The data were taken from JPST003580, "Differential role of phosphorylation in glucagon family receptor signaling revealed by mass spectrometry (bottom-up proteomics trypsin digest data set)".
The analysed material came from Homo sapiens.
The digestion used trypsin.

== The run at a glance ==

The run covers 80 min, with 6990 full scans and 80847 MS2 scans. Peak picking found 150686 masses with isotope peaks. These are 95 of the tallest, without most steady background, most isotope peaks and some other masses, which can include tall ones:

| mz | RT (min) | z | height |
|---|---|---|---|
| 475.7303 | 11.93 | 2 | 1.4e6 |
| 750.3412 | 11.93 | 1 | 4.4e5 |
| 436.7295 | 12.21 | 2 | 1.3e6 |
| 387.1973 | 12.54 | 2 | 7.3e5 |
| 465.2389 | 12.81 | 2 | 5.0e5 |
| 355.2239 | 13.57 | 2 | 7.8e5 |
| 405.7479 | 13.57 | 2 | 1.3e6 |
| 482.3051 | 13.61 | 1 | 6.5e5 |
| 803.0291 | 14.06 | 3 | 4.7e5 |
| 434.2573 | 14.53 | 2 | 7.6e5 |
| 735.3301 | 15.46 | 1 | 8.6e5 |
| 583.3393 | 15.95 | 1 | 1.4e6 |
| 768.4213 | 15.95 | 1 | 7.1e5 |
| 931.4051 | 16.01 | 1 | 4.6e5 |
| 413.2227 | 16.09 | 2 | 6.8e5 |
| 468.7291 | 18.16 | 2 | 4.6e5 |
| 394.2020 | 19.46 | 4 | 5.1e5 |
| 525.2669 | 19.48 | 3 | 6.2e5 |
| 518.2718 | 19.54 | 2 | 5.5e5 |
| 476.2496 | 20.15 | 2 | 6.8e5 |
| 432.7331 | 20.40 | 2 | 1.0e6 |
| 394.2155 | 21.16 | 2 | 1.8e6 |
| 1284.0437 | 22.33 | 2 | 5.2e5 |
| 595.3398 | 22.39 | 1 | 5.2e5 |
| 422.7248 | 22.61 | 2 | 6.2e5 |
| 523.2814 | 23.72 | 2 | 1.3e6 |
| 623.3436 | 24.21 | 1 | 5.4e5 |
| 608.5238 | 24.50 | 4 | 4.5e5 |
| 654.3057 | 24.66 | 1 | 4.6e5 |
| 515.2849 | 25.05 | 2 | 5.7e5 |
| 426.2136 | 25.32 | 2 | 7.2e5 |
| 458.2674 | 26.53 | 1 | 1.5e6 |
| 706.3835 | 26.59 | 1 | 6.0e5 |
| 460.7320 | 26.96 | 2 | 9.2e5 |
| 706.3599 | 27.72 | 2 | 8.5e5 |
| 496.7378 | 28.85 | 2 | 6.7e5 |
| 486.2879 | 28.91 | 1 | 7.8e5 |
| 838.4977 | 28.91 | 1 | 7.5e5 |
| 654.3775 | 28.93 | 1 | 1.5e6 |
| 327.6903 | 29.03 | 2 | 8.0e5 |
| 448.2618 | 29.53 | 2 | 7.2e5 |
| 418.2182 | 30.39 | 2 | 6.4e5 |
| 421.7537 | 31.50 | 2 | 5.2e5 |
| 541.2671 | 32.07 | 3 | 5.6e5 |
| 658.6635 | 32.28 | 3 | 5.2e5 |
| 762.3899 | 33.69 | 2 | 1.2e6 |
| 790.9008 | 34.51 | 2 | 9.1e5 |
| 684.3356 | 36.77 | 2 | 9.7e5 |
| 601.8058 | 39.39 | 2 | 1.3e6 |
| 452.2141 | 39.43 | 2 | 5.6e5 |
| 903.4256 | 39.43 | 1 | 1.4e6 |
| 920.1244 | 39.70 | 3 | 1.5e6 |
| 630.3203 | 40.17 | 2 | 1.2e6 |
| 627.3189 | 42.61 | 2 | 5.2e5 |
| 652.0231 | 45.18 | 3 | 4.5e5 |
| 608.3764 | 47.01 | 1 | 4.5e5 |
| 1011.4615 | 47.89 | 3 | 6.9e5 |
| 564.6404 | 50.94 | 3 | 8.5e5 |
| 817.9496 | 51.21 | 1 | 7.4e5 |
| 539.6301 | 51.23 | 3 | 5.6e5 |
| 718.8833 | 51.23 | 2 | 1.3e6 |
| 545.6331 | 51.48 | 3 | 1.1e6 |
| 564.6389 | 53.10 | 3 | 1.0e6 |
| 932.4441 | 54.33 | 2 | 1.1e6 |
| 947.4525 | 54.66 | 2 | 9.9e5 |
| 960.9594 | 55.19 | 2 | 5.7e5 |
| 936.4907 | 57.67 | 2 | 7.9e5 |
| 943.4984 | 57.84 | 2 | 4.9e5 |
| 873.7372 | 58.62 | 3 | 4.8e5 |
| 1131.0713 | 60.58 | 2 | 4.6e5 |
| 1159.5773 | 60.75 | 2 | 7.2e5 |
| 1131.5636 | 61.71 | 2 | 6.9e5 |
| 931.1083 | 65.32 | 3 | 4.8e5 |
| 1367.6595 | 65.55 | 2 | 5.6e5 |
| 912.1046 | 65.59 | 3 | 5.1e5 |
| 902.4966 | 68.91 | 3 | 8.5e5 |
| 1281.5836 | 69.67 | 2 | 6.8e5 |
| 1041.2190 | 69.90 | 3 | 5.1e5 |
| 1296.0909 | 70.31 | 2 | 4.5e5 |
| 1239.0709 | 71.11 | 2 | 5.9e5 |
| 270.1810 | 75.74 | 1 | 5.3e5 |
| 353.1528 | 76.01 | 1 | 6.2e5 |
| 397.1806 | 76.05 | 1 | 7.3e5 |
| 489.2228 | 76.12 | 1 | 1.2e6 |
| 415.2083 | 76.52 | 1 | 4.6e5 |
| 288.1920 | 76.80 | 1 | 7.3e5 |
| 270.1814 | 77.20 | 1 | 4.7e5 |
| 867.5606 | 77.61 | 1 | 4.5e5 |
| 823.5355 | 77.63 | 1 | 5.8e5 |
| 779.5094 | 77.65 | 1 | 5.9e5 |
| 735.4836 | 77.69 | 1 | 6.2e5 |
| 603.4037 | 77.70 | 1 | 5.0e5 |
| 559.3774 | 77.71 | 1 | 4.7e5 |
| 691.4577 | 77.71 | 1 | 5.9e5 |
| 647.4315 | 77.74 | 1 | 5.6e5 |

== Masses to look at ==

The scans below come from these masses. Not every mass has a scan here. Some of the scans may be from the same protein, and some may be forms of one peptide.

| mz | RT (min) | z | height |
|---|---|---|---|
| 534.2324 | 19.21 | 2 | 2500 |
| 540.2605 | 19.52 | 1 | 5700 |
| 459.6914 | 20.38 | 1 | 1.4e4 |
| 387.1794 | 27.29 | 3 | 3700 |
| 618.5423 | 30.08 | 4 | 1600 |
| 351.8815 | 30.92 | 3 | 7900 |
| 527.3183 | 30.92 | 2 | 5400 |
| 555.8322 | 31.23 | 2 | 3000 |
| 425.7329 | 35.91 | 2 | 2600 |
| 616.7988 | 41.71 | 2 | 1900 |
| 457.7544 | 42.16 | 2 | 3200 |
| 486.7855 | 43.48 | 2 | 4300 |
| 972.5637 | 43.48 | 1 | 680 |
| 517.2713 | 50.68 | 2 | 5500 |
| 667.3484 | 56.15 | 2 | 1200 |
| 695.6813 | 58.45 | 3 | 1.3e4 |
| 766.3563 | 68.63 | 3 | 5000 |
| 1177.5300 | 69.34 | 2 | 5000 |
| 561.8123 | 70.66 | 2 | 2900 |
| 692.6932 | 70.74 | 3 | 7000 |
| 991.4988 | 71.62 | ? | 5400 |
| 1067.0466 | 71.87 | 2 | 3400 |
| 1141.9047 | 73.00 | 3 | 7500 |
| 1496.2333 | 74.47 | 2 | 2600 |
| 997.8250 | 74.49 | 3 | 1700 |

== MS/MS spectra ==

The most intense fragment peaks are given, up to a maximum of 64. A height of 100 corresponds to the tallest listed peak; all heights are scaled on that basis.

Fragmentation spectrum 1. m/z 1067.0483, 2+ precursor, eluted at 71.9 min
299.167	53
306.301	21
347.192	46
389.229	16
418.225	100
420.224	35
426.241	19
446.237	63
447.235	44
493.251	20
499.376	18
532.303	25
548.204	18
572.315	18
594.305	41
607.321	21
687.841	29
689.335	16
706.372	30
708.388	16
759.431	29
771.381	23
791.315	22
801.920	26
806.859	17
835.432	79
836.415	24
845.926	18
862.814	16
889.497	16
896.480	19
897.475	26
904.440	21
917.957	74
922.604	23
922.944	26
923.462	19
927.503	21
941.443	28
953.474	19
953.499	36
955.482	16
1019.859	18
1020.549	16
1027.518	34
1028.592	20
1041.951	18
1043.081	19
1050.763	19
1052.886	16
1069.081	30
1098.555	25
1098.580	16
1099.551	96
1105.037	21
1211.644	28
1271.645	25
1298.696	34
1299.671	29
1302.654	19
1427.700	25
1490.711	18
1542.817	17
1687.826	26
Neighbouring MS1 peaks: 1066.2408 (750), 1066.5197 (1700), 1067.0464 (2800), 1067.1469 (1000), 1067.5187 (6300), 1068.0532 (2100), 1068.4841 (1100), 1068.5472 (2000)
Sequence: (cam)-AVAFFLESIAMHDIIAAEK (medium, 75%)
What each peak is: y3 = 347.192, y4 = 418.225, y7 = 759.431, y8 = 896.480, y9 = 1027.518, y10 = 1098.555, y11 = 1211.644, y12 = 1298.696, y13 = 1427.700, y16^2 = 917.957, y17^2 = 953.499, b3 = 299.167, b4 = 446.237, b7 = 835.432, b12^2 = 687.841, b8-H2O = 904.440

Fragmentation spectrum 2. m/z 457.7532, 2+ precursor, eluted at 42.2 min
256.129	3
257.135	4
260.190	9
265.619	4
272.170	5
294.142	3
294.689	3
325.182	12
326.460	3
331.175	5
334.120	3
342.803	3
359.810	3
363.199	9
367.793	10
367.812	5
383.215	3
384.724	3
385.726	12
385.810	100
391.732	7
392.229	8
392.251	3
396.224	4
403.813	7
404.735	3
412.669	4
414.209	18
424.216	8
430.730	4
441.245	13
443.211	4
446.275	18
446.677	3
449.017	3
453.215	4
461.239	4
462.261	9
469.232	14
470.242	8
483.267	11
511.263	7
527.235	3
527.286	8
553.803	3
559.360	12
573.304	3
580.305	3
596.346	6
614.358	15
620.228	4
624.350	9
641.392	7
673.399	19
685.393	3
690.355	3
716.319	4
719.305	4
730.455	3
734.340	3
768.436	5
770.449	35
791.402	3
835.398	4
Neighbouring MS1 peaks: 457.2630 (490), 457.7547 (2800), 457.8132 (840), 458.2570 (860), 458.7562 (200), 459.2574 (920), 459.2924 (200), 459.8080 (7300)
Sequence: (cam)-SPNLWLK (fairly high, 90%)
What each peak is: y2 = 260.190, y3 = 446.275, y4 = 559.360, y5 = 673.399, y6 = 770.449, y6^2 = 385.726, b4 = 469.232, a4 = 441.245, PNL internal = 325.182, NLW internal = 414.209, PNLW internal = 511.263, PNLWL internal = 624.350

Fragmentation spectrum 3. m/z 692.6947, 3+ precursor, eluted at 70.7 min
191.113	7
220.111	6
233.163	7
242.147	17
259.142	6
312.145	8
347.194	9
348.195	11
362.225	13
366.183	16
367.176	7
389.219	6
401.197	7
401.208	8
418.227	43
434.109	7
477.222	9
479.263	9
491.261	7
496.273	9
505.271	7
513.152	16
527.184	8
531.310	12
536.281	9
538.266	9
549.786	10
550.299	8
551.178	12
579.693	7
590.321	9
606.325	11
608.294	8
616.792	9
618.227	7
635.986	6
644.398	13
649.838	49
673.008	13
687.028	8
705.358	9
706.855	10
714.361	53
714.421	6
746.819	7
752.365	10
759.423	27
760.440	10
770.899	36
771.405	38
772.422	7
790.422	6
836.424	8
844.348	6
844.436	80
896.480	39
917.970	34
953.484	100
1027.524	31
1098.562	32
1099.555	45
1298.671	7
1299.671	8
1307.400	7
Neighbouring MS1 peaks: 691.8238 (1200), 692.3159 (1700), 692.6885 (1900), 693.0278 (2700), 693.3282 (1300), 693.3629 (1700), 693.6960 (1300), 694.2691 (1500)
Sequence: AVAFFLESIAMHDIIAAEK (high, 99%)
What each peak is: y3 = 347.194, y4 = 418.227, y5 = 531.310, y6 = 644.398, y7 = 759.423, y8 = 896.480, y9 = 1027.524, y10 = 1098.562, y10^2 = 549.786, y11^2 = 606.325, y12 = 1298.671, y12^2 = 649.838, y13^2 = 714.361, y14^2 = 770.899, y15^2 = 844.436, y16^2 = 917.970, y17^2 = 953.484, b3 = 242.147, b4 = 389.219, b5 = 536.281, y4-NH3 = 401.208, y13-H2O^2 = 705.358, b12-H2O = 1299.671, precursor-NH3^3 = 687.028, AFFL internal = 479.263, y14^2+i = 771.405

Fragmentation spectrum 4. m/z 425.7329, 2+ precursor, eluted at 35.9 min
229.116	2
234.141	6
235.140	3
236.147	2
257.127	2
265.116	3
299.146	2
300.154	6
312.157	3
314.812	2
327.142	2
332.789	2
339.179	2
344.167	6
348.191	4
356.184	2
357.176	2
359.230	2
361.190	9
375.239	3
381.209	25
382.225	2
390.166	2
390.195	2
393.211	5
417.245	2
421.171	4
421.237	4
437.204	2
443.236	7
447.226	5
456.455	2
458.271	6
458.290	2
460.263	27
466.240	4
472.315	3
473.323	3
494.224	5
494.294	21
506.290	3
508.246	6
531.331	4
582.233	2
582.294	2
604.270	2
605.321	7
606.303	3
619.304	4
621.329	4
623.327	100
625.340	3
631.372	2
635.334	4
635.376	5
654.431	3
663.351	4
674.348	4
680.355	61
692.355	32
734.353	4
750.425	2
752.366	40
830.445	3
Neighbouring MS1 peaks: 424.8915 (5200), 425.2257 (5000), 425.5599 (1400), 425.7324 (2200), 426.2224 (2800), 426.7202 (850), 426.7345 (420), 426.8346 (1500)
Sequence: (cam)-IGELFSK (low, 45%)
What each peak is: y2 = 234.141, y3 = 381.209, y4 = 494.294, y5 = 623.327, y6 = 680.355, b3 = 357.176, y5-H2O = 605.321, y5-NH3 = 606.303, GEL internal = 300.154, LFS internal = 348.191

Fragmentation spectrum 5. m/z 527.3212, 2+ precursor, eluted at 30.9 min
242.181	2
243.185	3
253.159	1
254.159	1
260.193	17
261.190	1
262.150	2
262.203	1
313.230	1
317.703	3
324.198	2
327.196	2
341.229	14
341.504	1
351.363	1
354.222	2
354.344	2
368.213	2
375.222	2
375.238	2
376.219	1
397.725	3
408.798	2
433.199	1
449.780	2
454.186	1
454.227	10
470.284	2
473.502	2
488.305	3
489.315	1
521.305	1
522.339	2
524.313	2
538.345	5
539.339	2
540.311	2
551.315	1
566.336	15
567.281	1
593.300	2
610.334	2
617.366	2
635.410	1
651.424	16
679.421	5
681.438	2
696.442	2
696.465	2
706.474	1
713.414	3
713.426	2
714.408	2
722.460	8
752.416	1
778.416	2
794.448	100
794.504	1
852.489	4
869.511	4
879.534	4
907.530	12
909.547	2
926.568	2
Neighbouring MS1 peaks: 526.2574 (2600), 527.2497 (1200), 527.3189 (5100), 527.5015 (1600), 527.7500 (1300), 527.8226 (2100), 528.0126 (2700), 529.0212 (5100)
Sequence: AIRPQIDLK (high, 99%)
What each peak is: y2 = 260.193, y3 = 375.222, y4 = 488.305, y6 = 713.414, y7 = 869.511, b3 = 341.229, b5 = 566.336, b6 = 679.421, b7 = 794.448, b7^2 = 397.725, b8 = 907.530, y7-NH3 = 852.489, b3-NH3 = 324.198, a3 = 313.230, a5 = 538.345, a6 = 651.424, a8 = 879.534, RP internal = 254.159, PQID internal = 454.227

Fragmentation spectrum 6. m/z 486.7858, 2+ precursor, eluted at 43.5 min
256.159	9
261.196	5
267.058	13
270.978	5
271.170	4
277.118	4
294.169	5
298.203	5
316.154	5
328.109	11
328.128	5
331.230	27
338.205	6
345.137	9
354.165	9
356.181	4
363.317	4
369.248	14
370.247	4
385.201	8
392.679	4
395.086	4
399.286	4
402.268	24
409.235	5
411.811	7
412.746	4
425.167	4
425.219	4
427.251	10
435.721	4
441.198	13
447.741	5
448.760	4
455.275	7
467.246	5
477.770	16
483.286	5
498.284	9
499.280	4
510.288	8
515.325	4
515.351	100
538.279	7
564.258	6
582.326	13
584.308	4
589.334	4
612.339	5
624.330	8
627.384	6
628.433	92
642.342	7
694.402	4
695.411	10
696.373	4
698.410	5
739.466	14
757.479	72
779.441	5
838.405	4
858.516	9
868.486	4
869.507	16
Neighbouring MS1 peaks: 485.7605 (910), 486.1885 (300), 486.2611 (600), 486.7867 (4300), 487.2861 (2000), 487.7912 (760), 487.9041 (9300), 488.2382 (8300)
Sequence: NTEILAALK (high, 99%)
What each peak is: y3 = 331.230, y4 = 402.268, y5 = 515.351, y6 = 628.433, y7 = 757.479, y8 = 858.516, b3 = 345.137, b6 = 642.342, y7-H2O = 739.466, b3-NH3 = 328.109, b4-NH3 = 441.198, b6-H2O = 624.330, ILAA internal = 369.248, EILA internal = 427.251

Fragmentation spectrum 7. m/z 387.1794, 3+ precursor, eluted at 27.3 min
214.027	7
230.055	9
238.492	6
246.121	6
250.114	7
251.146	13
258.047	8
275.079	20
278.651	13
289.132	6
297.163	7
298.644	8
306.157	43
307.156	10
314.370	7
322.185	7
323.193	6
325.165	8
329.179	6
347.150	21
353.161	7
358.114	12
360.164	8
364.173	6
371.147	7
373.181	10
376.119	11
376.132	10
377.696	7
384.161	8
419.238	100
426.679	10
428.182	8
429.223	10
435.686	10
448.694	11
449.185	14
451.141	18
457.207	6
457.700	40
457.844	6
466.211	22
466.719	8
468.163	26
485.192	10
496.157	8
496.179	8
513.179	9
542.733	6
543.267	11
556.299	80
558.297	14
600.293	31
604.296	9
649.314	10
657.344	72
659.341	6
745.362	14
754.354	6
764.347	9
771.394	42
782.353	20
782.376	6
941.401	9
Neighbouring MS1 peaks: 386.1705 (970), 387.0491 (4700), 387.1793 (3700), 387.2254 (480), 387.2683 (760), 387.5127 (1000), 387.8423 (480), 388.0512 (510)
Sequence: DLC(cam)NTHLMR (high, 99%)
What each peak is: y2 = 306.157, y3 = 419.238, y4 = 556.299, y4^2 = 278.651, y5 = 657.344, y5^2 = 329.179, y6 = 771.394, y7^2 = 466.211, b6^2 = 371.147, y2-NH3 = 289.132, y6-NH3 = 754.354, y7-H2O^2 = 457.207, y7-NH3^2 = 457.700, HL internal = 251.146, C(cam)N internal = 275.079, C(cam)NTH internal = 513.179

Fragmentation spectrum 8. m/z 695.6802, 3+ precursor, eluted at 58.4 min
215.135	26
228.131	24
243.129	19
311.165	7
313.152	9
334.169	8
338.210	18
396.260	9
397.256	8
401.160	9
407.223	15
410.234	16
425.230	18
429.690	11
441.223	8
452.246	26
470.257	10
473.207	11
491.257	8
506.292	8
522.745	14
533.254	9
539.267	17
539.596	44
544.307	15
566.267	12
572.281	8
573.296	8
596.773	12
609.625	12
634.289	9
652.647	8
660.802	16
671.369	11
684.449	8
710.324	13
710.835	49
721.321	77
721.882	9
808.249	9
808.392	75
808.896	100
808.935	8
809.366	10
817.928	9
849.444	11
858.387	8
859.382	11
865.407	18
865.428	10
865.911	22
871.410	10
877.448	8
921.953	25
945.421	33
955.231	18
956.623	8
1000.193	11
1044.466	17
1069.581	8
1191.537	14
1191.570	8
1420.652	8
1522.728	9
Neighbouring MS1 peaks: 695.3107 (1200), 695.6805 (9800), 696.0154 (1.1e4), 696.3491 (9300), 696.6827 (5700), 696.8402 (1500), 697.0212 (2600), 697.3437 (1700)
Sequence: ELLNPVVEFVSHPSTTC(cam)R (high, 99%)
What each peak is: y6 = 721.321, y7 = 858.387, y7^2 = 429.690, y8 = 945.421, y8^2 = 473.207, y9 = 1044.466, y9^2 = 522.745, y10 = 1191.570, y11^2 = 660.802, y12^2 = 710.324, y14^2 = 808.392, y15^2 = 865.428, y16^2 = 921.953, b2 = 243.129, b4 = 470.257, b3-H2O = 338.210, b4-H2O = 452.246, b8-NH3 = 877.448, a2 = 215.135, NPVV internal = 410.234, PVVEFV internal = 671.369, y14^2+i = 808.896

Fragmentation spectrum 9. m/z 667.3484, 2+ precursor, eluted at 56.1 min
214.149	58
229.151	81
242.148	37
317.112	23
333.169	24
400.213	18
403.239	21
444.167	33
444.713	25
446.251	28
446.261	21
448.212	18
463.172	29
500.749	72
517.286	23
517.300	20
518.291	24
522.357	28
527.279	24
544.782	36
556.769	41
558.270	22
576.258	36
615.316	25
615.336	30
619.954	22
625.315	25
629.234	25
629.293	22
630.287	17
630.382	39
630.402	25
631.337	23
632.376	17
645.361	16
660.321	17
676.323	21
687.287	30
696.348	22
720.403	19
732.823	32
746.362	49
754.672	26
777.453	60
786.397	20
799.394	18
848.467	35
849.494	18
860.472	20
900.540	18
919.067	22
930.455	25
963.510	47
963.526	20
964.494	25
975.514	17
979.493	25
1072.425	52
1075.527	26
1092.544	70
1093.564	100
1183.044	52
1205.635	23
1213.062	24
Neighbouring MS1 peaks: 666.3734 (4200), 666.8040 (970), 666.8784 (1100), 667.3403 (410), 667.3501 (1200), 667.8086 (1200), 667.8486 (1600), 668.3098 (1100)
Sequence: (cam)-ALEDAFLAIDAK (low, 60%)
What each peak is: y4 = 446.261, y5 = 517.300, y6 = 630.382, y7 = 777.453, y9 = 963.510, y10 = 1092.544, y11 = 1205.635, b2 = 242.148, y10-NH3 = 1075.527, b7-H2O = 799.394

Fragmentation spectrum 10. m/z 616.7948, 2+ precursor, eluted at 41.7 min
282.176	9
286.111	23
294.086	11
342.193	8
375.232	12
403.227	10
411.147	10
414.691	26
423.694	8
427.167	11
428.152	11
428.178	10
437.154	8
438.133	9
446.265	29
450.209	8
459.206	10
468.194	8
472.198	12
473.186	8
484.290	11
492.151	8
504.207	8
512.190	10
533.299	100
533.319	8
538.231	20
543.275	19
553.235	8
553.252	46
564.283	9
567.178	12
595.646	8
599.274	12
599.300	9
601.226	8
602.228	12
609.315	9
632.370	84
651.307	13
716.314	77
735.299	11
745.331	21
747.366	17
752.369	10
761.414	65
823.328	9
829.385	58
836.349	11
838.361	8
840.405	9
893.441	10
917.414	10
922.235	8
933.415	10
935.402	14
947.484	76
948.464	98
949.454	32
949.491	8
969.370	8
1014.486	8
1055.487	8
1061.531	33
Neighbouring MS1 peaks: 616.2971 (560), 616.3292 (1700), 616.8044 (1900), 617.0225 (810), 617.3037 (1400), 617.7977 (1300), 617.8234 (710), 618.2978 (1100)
Sequence: (cam)-NNWEVSALSR (fairly high, 90%)
What each peak is: y3 = 375.232, y4 = 446.265, y5 = 533.299, y6 = 632.370, y7 = 761.414, y8 = 947.484, y9 = 1061.531, b2 = 286.111, b3 = 472.198, b4 = 601.226

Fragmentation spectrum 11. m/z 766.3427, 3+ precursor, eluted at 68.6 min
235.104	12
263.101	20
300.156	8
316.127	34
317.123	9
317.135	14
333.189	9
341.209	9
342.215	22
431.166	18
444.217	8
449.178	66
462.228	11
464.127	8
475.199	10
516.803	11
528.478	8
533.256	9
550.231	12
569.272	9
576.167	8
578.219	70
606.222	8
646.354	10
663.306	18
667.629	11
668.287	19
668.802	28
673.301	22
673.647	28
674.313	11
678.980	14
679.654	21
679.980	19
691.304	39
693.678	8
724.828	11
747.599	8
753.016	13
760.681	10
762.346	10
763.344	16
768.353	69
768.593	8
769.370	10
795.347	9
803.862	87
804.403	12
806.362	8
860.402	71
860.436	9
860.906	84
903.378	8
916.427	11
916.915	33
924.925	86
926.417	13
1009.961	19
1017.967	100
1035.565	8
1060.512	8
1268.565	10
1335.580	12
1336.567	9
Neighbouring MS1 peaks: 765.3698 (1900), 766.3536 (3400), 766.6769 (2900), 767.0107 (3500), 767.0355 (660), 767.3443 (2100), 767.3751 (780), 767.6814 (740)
Sequence: DFWELASLDC(cam)YNHLAEWK (high, 99%)
What each peak is: y2 = 333.189, y3 = 462.228, y5 = 646.354, y8 = 1060.512, y10 = 1335.580, y10^2 = 668.287, y11^2 = 724.828, y12^2 = 768.353, y13^2 = 803.862, y14^2 = 860.402, y15^2 = 924.925, y16^2 = 1017.967, y16^3 = 678.980, b2 = 263.101, b3 = 449.178, b4 = 578.219, b5 = 691.304, b6 = 762.346, y3-H2O = 444.217, y13-NH3^2 = 795.347, b3-H2O = 431.166, b5-H2O = 673.301, a2 = 235.104, a5 = 663.306, WE internal = 316.127, y14^2+i = 860.906

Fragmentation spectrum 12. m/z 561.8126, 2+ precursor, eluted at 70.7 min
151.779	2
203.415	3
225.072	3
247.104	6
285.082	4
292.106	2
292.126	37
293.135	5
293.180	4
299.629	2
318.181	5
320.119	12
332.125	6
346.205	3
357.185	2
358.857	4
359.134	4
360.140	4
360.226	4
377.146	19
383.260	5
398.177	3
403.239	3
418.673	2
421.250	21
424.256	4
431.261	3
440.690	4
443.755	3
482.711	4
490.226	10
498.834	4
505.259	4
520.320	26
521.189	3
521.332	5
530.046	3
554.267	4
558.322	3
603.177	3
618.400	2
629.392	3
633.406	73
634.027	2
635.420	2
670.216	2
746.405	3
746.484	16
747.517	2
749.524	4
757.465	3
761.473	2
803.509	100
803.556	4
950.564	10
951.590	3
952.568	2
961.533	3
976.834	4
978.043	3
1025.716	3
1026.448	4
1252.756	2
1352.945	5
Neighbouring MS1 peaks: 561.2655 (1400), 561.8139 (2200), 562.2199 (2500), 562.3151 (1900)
Sequence: (cam)-DFGLLVFVR (medium, 80%) or D(cam)FGLLVFVR (very low, 10%)
The doubt is over which residue is modified.
What each peak is (best match): y3 = 421.250, y4 = 520.320, y5 = 633.406, y6 = 746.484, y7 = 803.509, y8 = 950.564, b2 = 320.119, b3 = 377.146, b4 = 490.226, y3-H2O = 403.239, b3-H2O = 359.134, a2 = 292.126, FGL internal = 318.181, LVF internal = 360.226, GLLV internal = 383.260, FGLL internal = 431.261

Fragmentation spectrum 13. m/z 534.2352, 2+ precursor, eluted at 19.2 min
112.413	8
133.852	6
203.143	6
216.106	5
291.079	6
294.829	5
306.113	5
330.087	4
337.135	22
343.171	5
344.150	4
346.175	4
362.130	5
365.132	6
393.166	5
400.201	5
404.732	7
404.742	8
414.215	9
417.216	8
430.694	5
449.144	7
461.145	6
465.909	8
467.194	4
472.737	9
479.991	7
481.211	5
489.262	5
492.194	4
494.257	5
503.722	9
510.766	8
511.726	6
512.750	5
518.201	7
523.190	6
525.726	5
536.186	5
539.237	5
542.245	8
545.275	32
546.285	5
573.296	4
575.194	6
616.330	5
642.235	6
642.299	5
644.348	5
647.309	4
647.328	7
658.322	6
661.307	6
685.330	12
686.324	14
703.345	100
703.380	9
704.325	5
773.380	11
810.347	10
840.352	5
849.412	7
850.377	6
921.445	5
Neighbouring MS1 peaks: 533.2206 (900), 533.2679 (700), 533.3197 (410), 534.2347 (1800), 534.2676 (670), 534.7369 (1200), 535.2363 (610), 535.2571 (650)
Sequence: unassigned

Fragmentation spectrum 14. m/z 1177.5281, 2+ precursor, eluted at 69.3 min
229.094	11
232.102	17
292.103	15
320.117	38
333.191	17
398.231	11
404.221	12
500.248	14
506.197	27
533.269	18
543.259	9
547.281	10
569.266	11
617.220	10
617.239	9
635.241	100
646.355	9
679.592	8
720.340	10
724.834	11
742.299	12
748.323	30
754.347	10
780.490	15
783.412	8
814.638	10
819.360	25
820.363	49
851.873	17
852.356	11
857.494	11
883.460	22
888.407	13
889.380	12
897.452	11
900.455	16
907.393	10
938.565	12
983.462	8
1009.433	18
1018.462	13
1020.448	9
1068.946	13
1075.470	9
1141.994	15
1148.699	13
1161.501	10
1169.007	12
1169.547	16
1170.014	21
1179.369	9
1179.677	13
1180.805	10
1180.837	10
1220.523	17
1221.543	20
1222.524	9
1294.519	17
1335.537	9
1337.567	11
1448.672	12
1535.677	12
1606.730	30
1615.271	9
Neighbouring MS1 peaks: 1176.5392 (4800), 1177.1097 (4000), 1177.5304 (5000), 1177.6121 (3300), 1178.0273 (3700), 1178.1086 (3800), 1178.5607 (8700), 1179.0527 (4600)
Relative to scan 11, the neutral mass is about 57.04 Da heavier. Recurring here: that scan's y2, y5 and y11^2. Shifted by that mass: scan 11's b4 to 635.241, b5 to 748.323.
Sequence: (cam)-DFWELASLDC(cam)YNHLAEWK (medium, 75%)
What each peak is: y2 = 333.191, y4 = 533.269, y5 = 646.355, y6 = 783.412, y7 = 897.452, y9 = 1220.523, y11 = 1448.672, y11^2 = 724.834, y12 = 1535.677, y13 = 1606.730, b2 = 320.117, b3 = 506.197, b4 = 635.241, b5 = 748.323, b6 = 819.360, b10 = 1294.519, y16-NH3^2 = 1009.433, b4-H2O = 617.239, precursor-NH3^2 = 1169.007, WELA internal = 500.248

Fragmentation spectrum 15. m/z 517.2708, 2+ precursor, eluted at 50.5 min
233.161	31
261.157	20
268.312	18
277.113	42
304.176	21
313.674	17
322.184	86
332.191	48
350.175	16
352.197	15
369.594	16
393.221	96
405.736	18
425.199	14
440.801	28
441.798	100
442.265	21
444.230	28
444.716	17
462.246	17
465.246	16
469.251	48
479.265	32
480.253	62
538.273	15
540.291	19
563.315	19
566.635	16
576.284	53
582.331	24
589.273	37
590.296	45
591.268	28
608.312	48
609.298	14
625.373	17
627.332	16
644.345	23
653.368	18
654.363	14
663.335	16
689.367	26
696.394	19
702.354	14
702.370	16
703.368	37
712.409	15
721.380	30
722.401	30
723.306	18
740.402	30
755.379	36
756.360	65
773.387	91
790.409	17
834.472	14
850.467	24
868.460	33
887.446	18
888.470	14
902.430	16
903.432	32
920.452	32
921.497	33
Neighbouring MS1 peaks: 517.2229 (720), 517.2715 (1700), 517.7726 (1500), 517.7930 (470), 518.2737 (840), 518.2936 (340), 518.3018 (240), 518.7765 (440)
Sequence: LFALHASQF (high, 99%)
What each peak is: y5 = 589.273, y6 = 702.354, y7 = 773.387, y8 = 920.452, b2 = 261.157, b3 = 332.191, b5 = 582.331, b6 = 653.368, b7 = 740.402, b8 = 868.460, y2-NH3 = 277.113, y7-H2O = 755.379, y7-NH3 = 756.360, y8-H2O = 902.430, y8-NH3 = 903.432, b7-H2O = 722.401, b8-H2O = 850.467, a2 = 233.161, a6 = 625.373, a7 = 712.409, ALH internal = 322.184, ALHA internal = 393.221, FALH internal = 469.251

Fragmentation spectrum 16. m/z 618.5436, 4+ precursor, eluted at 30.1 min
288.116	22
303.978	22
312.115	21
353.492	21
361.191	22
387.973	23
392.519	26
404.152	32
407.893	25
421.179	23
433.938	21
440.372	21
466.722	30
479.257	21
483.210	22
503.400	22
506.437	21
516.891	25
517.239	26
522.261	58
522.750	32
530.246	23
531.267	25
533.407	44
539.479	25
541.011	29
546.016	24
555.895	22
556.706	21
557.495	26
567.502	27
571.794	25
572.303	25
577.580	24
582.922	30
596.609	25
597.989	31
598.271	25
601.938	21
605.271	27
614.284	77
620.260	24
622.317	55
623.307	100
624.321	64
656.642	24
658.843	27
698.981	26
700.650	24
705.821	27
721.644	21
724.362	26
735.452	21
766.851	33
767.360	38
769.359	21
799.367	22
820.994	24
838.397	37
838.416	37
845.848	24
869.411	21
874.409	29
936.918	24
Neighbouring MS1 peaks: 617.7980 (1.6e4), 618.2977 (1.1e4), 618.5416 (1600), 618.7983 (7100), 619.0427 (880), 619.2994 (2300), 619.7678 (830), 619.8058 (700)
Sequence: VLHEAEGH(cam)IVTC(cam)ETNTGEVYR (very low, 25%) or VLHEAE(cam)GHIVTC(cam)ETNTGEVYR (very low, 5%)
The doubt is over which residue is modified.
What each peak is (best match): y5 = 623.307, y6 = 724.362, y7 = 838.397, y15^3 = 598.271, b4 = 479.257, b9^2 = 522.261, b10^2 = 571.794, b11^2 = 622.317, b13^2 = 766.851, y12-H2O^2 = 705.821, precursor-NH3^4 = 614.284, TGE internal = 288.116, b13^2+i = 767.360

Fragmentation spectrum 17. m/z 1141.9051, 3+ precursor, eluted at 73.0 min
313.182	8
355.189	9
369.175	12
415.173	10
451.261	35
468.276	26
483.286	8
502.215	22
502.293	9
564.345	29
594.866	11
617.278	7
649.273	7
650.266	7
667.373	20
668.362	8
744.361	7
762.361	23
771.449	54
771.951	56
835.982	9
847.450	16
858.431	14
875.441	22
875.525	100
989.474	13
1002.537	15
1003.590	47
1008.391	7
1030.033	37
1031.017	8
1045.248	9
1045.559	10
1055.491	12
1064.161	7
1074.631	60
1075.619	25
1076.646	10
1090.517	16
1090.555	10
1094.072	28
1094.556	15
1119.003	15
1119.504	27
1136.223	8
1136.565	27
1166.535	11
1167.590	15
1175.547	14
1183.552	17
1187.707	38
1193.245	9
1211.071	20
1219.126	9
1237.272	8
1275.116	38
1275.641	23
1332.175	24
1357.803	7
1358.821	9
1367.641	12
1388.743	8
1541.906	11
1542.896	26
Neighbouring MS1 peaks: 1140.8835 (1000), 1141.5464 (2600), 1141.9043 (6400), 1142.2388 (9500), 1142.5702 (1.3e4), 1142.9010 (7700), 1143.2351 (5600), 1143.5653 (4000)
Sequence: EEGVSFLINTFEGGGC(cam)GQPSGILAQPTLLYLR (fairly high, 90%)
What each peak is: y3 = 451.261, y4 = 564.345, y7 = 875.525, y8 = 1003.590, y8^2 = 502.293, y9 = 1074.631, y10 = 1187.707, y12 = 1357.803, y14 = 1541.906, y14^2 = 771.449, y21^2 = 1094.072, y22^2 = 1167.590, y24^2 = 1275.116, b4 = 415.173, b5 = 502.215, b6 = 649.273, b7 = 762.361, b8 = 875.441, b9 = 989.474, b10 = 1090.555, b7-H2O = 744.361, a8 = 847.450, precursor-NH3^3 = 1136.223, PSGIL internal = 468.276, y14^2+i = 771.951, precursor-NH3^3+i = 1136.565

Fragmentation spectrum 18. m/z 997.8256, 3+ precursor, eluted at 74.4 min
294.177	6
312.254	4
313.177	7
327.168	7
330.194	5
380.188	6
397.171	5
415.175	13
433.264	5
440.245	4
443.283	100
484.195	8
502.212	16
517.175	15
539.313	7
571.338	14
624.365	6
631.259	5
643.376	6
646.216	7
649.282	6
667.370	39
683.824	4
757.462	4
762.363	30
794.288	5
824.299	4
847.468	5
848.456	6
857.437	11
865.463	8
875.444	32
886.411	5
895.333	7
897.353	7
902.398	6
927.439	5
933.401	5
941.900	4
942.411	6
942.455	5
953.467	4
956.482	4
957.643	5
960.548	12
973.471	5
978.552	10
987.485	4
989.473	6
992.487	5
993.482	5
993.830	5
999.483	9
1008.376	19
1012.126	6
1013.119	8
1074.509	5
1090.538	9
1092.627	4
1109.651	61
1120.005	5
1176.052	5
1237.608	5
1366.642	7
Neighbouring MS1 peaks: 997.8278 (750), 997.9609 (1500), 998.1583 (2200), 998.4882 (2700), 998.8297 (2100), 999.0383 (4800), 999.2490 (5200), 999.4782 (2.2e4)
Relative to scan 17, this peptide measures about 432.24 Da lighter. Recurring here: that scan's b4, b5, b6, b7, b8 and b10. Shifted by that mass: that scan's y7 to 443.283 (y4 here), y8 to 571.338 (y5 here), y14 to 1109.651 (y11 here).
Sequence: EEGVSFLINTFEGGGC(cam)GQPSGILAQPTLL (fairly high, 90%)
What each peak is: y4 = 443.283, y5 = 571.338, y11 = 1109.651, b4 = 415.175, b5 = 502.212, b6 = 649.282, b7 = 762.363, b8 = 875.444, b10 = 1090.538, b11 = 1237.608, b12 = 1366.642, y6-H2O = 624.365, y11-NH3 = 1092.627, b4-H2O = 397.171, b5-H2O = 484.195, b6-H2O = 631.259, b8-H2O = 857.437, QPTL internal = 440.245, PSGILA internal = 539.313

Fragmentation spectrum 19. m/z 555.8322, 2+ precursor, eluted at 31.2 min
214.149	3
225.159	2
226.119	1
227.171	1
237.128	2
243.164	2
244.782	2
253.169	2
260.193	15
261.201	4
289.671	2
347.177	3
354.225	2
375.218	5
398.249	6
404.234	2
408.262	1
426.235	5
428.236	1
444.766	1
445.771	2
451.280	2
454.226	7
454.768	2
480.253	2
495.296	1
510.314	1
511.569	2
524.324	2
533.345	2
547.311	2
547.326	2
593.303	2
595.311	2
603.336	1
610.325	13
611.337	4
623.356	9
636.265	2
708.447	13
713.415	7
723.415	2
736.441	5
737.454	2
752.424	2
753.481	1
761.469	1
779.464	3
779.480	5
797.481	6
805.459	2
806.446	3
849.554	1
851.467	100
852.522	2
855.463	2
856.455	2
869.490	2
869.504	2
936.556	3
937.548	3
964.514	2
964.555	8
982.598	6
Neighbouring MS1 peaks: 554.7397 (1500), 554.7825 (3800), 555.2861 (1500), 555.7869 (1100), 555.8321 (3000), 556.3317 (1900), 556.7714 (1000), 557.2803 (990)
Compared with scan 5, this peptide measures about 57.02 Da heavier. Recurring here: scan 5's y2, y3, y6 and y7. Shifted by that mass, divided by the ion's charge: that scan's b3 to 398.249, b5 to 623.356, b6 to 736.441, b7 to 851.467, b7^2 to 426.235.
Sequence: (cam)-AIRPQIDLK (medium, 80%)
What each peak is: y2 = 260.193, y3 = 375.218, y6 = 713.415, y7 = 869.504, y8 = 982.598, b3 = 398.249, b4 = 495.296, b5 = 623.356, b6 = 736.441, b7 = 851.467, b7^2 = 426.235, b8 = 964.555, y2-NH3 = 243.164, a2 = 214.149, a6 = 708.447, a8 = 936.556, precursor-NH3^2 = 547.326, PQID internal = 454.226

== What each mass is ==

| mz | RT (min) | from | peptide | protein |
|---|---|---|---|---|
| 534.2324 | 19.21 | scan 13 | not assigned | - |
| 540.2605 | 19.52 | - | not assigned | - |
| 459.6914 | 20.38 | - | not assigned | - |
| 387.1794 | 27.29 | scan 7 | DLC(cam)NTHLMR | PRKDC |
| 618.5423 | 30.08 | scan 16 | VLHEAEGH(cam)IVTC(cam)ETNTGEVYR (only a guess) | SNRPD3, if the peptide is right |
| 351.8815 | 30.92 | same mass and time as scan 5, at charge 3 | AIRPQIDLK | PRKDC |
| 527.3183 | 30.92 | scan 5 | AIRPQIDLK | PRKDC |
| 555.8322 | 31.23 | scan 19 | (cam)-AIRPQIDLK (uncertain) | PRKDC, if the peptide is right |
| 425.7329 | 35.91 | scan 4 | (cam)-IGELFSK (only a guess) | PRKDC, if the peptide is right |
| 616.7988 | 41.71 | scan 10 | (cam)-NNWEVSALSR | PRKDC |
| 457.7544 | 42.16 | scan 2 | (cam)-SPNLWLK | PRKDC |
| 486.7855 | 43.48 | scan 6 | NTEILAALK | MON2 |
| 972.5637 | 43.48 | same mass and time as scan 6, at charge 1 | NTEILAALK | MON2 |
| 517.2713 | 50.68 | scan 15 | LFALHASQF | PRKDC |
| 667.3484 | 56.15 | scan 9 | (cam)-ALEDAFLAIDAK (uncertain) | PPM1G, if the peptide is right |
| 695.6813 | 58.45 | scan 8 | ELLNPVVEFVSHPSTTC(cam)R | PRKDC |
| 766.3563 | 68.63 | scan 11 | DFWELASLDC(cam)YNHLAEWK | PRKDC |
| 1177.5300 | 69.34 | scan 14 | (cam)-DFWELASLDC(cam)YNHLAEWK (uncertain) | PRKDC, if the peptide is right |
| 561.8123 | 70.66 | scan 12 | (cam)-DFGLLVFVR (site uncertain) | PRKDC |
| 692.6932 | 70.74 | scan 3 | AVAFFLESIAMHDIIAAEK | PRKDC |
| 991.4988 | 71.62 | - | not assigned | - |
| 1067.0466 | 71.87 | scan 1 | (cam)-AVAFFLESIAMHDIIAAEK (uncertain) | PRKDC, if the peptide is right |
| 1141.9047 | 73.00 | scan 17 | EEGVSFLINTFEGGGC(cam)GQPSGILAQPTLLYLR | PRKDC |
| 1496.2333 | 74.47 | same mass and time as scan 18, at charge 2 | EEGVSFLINTFEGGGC(cam)GQPSGILAQPTLL | PRKDC |
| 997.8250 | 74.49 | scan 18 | EEGVSFLINTFEGGGC(cam)GQPSGILAQPTLL | PRKDC |

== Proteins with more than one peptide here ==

- Scans 2, 3, 5, 7, 8, 10, 11, 12, 15, 17 and 18: 11 peptides of DNA-dependent protein kinase catalytic subunit (PRKDC, P78527). These scans cover residues 62-70, 255-263, 274-282, 811-820, 1203-1209, 1214-1245, 1293-1311, 1362-1370, 2453-2470 and 2992-3009 of its 4128 residues. Scans 1, 4, 14 and 19 may belong here too.